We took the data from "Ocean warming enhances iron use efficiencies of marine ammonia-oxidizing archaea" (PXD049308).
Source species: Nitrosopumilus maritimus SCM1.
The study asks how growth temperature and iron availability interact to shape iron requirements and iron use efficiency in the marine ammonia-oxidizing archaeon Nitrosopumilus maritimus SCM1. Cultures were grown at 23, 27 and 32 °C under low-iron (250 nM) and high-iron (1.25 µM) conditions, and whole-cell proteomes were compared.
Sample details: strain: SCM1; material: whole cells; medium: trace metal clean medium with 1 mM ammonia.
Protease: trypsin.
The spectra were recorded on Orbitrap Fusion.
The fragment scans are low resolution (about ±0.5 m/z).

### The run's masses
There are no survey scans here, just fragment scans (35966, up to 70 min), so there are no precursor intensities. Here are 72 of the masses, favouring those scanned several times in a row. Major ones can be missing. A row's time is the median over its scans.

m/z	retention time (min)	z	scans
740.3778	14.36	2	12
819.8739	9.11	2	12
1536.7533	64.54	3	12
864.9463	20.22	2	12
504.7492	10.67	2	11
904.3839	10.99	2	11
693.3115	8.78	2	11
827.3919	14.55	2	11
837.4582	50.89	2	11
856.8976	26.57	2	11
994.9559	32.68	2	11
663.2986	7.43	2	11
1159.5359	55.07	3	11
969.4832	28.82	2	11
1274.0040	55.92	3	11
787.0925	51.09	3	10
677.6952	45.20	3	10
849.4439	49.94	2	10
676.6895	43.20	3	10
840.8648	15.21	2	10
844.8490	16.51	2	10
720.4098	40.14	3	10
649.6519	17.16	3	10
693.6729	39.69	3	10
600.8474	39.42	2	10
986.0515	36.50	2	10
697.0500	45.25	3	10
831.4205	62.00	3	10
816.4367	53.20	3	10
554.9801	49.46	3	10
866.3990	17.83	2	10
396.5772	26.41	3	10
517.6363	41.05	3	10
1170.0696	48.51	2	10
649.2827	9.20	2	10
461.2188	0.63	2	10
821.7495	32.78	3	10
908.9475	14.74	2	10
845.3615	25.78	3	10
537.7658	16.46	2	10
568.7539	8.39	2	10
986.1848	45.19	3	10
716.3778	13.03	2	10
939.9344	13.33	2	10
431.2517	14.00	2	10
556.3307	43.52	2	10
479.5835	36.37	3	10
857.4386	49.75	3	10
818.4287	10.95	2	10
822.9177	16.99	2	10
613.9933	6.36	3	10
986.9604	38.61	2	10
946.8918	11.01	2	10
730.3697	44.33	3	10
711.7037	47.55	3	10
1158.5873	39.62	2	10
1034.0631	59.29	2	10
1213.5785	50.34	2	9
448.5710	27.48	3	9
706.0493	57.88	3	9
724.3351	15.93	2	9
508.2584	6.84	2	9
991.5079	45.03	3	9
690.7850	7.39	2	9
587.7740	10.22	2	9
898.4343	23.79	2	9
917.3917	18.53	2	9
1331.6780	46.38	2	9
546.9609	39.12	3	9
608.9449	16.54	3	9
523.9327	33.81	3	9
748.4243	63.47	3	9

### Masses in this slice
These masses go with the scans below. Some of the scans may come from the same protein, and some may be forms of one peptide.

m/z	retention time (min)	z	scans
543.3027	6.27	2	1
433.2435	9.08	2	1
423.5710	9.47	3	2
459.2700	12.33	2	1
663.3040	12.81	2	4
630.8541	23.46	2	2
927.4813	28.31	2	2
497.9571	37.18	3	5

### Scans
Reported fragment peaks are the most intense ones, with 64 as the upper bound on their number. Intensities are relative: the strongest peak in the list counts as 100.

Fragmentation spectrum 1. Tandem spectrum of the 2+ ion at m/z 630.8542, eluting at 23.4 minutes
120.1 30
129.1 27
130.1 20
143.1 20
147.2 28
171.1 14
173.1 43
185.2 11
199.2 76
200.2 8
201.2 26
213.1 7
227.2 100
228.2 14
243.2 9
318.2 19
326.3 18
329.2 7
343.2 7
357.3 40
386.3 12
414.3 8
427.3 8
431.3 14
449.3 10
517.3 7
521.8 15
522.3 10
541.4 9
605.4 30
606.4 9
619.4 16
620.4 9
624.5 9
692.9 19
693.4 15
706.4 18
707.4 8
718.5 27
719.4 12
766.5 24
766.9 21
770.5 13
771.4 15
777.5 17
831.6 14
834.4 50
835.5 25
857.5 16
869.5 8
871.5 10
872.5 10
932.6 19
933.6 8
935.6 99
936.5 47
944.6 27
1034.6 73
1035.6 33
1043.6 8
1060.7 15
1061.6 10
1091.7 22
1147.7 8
Top hit: ILVTGASGMLGNK
Probability: 99%
Protein: NAD-dependent epimerase/dehydratase (Nmar_0121, A9A160)
Peak annotations: 227.2 -> b2 | 935.6 -> y10 | 199.2 -> a2 | 1034.6 -> y11 | 834.4 -> y9 | 936.5 -> y10 iso1 | 1035.6 -> y11 iso1 | 147.2 -> y1 | 129.1 -> y1-H2O | 835.5 -> y9 iso1 | 318.2 -> y3 | 706.4 -> y7 | 326.3 -> b3 | 777.5 -> y8 | 619.4 -> y6 | 431.3 -> y4 | 243.2 -> y2-H2O | 624.5 -> b7-H2O | 620.4 -> y6 iso1 | 707.4 -> y7 iso1 | 1147.7 -> y12 | 427.3 -> b4 | 414.3 -> y4-NH3

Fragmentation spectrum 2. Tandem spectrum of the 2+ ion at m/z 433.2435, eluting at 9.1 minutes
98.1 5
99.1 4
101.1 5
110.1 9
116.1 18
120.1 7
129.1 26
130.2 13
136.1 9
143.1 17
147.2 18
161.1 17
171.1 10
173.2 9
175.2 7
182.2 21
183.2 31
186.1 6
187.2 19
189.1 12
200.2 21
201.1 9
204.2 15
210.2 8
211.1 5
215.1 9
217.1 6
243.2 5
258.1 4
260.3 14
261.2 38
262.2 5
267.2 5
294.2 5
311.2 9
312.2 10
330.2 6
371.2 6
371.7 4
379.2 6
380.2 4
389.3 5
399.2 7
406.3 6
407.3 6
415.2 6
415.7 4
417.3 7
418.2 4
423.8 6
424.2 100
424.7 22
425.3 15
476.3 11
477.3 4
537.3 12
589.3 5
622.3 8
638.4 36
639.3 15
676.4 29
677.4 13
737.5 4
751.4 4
Top hit: QVTIYGGK
Probability: 99%
Protein: NAD-dependent epimerase/dehydratase (Nmar_0121, A9A160)
Peak annotations: 261.2 -> y3 | 638.4 -> y6 | 129.1 -> y1-H2O | 200.2 -> a2 | 187.2 -> y2-NH3 | 147.2 -> y1 | 639.3 -> y6 iso1 | 204.2 -> y2 | 537.3 -> y5 | 312.2 -> b3-NH3 | 136.1 -> imm Y | 311.2 -> b3-H2O | 210.2 -> b2-H2O | 186.1 -> y2-H2O | 101.1 -> a1 | 243.2 -> y3-H2O | 737.5 -> y7

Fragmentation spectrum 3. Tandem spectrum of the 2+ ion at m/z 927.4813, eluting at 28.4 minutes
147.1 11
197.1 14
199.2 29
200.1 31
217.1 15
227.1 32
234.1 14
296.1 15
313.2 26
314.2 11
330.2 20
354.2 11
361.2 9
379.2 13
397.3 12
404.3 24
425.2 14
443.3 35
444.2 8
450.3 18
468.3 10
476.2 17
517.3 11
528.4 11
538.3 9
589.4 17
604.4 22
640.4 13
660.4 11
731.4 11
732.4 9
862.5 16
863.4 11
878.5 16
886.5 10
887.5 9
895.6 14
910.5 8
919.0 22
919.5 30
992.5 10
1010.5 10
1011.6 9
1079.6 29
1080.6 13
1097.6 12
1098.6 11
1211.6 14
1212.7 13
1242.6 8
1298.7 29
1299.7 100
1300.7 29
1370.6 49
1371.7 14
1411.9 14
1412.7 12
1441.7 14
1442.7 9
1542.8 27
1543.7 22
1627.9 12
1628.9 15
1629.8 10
Top hit: IISELSNSDYQSLGISK
Probability: 99%
Protein: NAD-dependent epimerase/dehydratase (Nmar_0121, A9A160)
Peak annotations: 443.3 -> b4 | 227.1 -> b2 | 199.2 -> a2 | 1298.7 -> y12 | 1079.6 -> y10-H2O | 404.3 -> y4 | 604.4 -> y6 | 330.2 -> y3-NH3 | 296.1 -> b3-H2O | 217.1 -> y2-NH3 | 1628.9 -> y15 iso1 | 234.1 -> y2 | 425.2 -> b4-H2O | 1211.6 -> y11 | 895.6 -> y8 | 1212.7 -> y11 iso1 | 1627.9 -> y15 | 1097.6 -> y10 | 314.2 -> b3 | 147.1 -> y1 | 528.4 -> a5 | 517.3 -> y5 | 1010.5 -> y9 | 992.5 -> y9-H2O | 732.4 -> y7 | 538.3 -> b5-H2O | 444.2 -> b4 iso1

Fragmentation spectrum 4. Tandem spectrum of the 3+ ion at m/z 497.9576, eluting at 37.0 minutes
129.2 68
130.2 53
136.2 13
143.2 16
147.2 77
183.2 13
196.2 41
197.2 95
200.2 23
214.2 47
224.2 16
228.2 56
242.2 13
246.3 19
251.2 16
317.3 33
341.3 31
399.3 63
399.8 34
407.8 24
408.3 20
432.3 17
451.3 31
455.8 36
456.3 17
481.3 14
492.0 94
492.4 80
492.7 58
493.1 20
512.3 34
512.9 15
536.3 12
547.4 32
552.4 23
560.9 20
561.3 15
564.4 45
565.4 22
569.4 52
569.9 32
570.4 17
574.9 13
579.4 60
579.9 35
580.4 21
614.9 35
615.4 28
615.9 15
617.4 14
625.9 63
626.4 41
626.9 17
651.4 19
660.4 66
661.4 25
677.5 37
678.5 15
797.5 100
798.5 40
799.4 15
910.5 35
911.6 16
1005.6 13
Top hit: QILNLLHIDDAVK
Probability: 99%
Protein: NAD-dependent epimerase/dehydratase (Nmar_0121, A9A160)
Peak annotations: 797.5 -> y7 | 492.0 -> precursor-H2O+++ | 147.2 -> y1 | 129.2 -> y1-H2O | 660.4 -> y6 | 399.3 -> y7++ | 625.9 -> y11++ | 228.2 -> y2-H2O | 569.4 -> y10++ | 214.2 -> a2 | 798.5 -> y7 iso1 | 455.8 -> y8++ | 910.5 -> y8 | 512.3 -> y9++ | 317.3 -> y3 | 547.4 -> y5 | 661.4 -> y6 iso1 | 407.8 -> b7-H2O++ | 246.3 -> y2 | 432.3 -> y4 | 224.2 -> b2-H2O | 911.6 -> y8 iso1 | 242.2 -> b2

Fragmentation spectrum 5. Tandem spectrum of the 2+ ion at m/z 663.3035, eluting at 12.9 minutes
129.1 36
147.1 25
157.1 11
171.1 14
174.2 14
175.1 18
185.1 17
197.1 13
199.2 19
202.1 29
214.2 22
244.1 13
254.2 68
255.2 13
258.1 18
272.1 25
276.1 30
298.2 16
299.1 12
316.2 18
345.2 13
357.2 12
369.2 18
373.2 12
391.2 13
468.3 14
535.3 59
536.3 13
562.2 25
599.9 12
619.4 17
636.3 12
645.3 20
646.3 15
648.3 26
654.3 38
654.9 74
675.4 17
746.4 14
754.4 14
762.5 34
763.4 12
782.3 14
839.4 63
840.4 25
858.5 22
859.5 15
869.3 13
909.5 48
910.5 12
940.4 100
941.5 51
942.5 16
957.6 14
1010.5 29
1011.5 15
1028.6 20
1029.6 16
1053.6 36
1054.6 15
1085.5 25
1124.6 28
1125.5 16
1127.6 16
Top hit: NSNTFNIGSDEK
Probability: 99%
Protein: NAD-dependent epimerase/dehydratase (Nmar_0121, A9A160)
Peak annotations: 535.3 -> y5 | 909.5 -> y8 | 654.3 -> precursor-H2O++ | 129.1 -> y1-H2O | 762.5 -> y7 | 276.1 -> y2 | 1010.5 -> y9 | 202.1 -> b2 | 1124.6 -> y10 | 648.3 -> y6 | 147.1 -> y1 | 258.1 -> y2-H2O | 316.2 -> b3 | 185.1 -> b2-NH3 | 298.2 -> b3-H2O | 1125.5 -> y10 iso1 | 1011.5 -> y9 iso1 | 174.2 -> a2 | 391.2 -> y3 | 763.4 -> y7 iso1 | 910.5 -> y8 iso1 | 373.2 -> y3-H2O

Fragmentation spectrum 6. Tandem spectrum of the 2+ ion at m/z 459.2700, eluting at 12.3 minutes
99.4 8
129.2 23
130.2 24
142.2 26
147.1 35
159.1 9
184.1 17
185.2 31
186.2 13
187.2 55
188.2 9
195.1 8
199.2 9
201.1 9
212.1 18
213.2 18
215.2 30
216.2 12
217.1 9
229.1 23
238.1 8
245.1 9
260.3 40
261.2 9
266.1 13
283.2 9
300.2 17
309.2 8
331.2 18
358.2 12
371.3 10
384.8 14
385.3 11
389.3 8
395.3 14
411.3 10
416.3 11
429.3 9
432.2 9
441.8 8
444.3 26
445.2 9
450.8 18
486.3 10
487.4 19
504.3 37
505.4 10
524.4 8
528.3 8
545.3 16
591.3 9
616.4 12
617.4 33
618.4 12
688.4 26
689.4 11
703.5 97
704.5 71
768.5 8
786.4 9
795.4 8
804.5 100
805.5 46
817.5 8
Top hit: ITSENLIK
Probability: 99%
Protein: NAD-dependent epimerase/dehydratase (Nmar_0121, A9A160)
Peak annotations: 804.5 -> y7 | 703.5 -> y6 | 187.2 -> a2 | 805.5 -> y7 iso1 | 260.3 -> y2 | 147.1 -> y1 | 215.2 -> b2 | 130.2 -> y1-NH3 | 129.2 -> y1-H2O | 487.4 -> y4 | 545.3 -> b5 | 616.4 -> y5 | 528.3 -> b5-NH3

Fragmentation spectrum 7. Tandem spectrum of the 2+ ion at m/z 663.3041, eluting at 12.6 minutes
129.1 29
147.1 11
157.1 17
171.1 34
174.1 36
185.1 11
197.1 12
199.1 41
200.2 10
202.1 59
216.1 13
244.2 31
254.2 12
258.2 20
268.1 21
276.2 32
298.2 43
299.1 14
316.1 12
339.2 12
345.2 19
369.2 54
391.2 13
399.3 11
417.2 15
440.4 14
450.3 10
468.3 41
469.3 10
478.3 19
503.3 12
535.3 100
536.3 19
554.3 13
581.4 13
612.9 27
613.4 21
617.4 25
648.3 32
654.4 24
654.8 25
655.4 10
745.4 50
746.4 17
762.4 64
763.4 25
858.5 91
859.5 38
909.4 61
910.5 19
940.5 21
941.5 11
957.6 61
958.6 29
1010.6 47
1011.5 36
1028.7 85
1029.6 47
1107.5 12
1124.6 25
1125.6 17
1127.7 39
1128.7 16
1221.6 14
The same precursor as scan 5 and at about the same time. Shared peaks include scan 5's y2, y3, y5, y6, y7, y8, y9 and y10.
Top hit: NSNTFNIGSDEK
Probability: 99%
Protein: NAD-dependent epimerase/dehydratase (Nmar_0121, A9A160)
Peak annotations: 535.3 -> y5 | 762.4 -> y7 | 909.4 -> y8 | 202.1 -> b2 | 1010.6 -> y9 | 298.2 -> b3-H2O | 1011.5 -> y9 iso1 | 174.1 -> a2 | 276.2 -> y2 | 648.3 -> y6 | 129.1 -> y1-H2O | 763.4 -> y7 iso1 | 1124.6 -> y10 | 654.4 -> precursor-H2O++ | 258.2 -> y2-H2O | 910.5 -> y8 iso1 | 478.3 -> y4 | 1125.6 -> y10 iso1 | 417.2 -> b4 | 391.2 -> y3 | 316.1 -> b3 | 1107.5 -> y10-NH3 | 399.3 -> b4-H2O | 147.1 -> y1 | 185.1 -> b2-NH3

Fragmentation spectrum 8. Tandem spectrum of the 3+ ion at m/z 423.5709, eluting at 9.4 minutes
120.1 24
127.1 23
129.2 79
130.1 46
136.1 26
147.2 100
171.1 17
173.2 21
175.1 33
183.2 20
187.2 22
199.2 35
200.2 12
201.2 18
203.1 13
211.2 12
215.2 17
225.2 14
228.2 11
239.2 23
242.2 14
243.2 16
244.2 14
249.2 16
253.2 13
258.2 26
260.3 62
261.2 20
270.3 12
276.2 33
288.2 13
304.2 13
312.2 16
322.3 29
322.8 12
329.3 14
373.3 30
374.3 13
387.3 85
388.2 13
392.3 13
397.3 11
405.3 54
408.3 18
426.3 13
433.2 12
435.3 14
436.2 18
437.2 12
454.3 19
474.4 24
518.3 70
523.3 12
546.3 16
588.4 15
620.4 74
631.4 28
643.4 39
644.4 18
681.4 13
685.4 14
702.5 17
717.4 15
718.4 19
Top hit: NTHTINNTIIK
Probability: 99%
Protein: NAD-dependent epimerase/dehydratase (Nmar_0121, A9A160)
Peak annotations: 147.2 -> y1 | 129.2 -> y1-H2O | 260.3 -> y2 | 373.3 -> y3 | 474.4 -> y4 | 454.3 -> b4 | 436.2 -> b4-H2O | 408.3 -> y7++ | 702.5 -> y6 | 588.4 -> y5 | 242.2 -> y2-H2O | 681.4 -> b6

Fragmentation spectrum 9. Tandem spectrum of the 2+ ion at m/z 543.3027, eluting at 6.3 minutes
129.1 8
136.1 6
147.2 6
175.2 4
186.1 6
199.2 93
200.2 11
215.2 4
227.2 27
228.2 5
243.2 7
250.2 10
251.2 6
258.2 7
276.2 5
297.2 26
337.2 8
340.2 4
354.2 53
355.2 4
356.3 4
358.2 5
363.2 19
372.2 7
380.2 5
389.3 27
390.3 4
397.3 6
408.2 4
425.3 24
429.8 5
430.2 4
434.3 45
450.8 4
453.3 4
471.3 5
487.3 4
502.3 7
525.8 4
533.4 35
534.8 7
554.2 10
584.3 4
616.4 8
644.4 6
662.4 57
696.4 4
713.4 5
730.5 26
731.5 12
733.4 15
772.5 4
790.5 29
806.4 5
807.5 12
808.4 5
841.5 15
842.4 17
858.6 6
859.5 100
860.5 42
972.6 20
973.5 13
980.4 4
Top hit: IIENNINQK
Probability: 99%
Protein: NAD-dependent epimerase/dehydratase (Nmar_0121, A9A160)
Peak annotations: 859.5 -> y7 | 199.2 -> a2 | 860.5 -> y7 iso1 | 227.2 -> b2 | 389.3 -> y3 | 730.5 -> y6 | 972.6 -> y8 | 842.4 -> y7-NH3 | 841.5 -> y7-H2O | 973.5 -> y8 iso1 | 731.5 -> y6 iso1 | 616.4 -> y5 | 129.1 -> y1-H2O | 372.2 -> y3-NH3 | 502.3 -> y4 | 258.2 -> y2-NH3 | 147.2 -> y1 | 713.4 -> y6-NH3 | 390.3 -> y3 iso1 | 453.3 -> b4-NH3 | 430.2 -> y7++ | 584.3 -> b5 | 356.3 -> b3

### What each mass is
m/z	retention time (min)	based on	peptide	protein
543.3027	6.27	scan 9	IIENNINQK	NAD-dependent epimerase/dehydratase (A9A160)
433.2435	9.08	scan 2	QVTIYGGK	NAD-dependent epimerase/dehydratase (A9A160)
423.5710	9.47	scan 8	NTHTINNTIIK	NAD-dependent epimerase/dehydratase (A9A160)
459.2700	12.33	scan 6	ITSENLIK	NAD-dependent epimerase/dehydratase (A9A160)
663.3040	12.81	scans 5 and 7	NSNTFNIGSDEK	NAD-dependent epimerase/dehydratase (A9A160)
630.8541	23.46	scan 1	ILVTGASGMLGNK	NAD-dependent epimerase/dehydratase (A9A160)
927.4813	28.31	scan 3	IISELSNSDYQSLGISK	NAD-dependent epimerase/dehydratase (A9A160)
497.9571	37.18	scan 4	QILNLLHIDDAVK	NAD-dependent epimerase/dehydratase (A9A160)

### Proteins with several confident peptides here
- Scans 1, 2, 3, 4, 5, 6, 7, 8 and 9: 8 peptides of NAD-dependent epimerase/dehydratase (Nmar_0121, A9A160). These scans cover residues 7-36, 38-48, 144-151, 191-211, 221-232 and 241-249 of its 295 residues.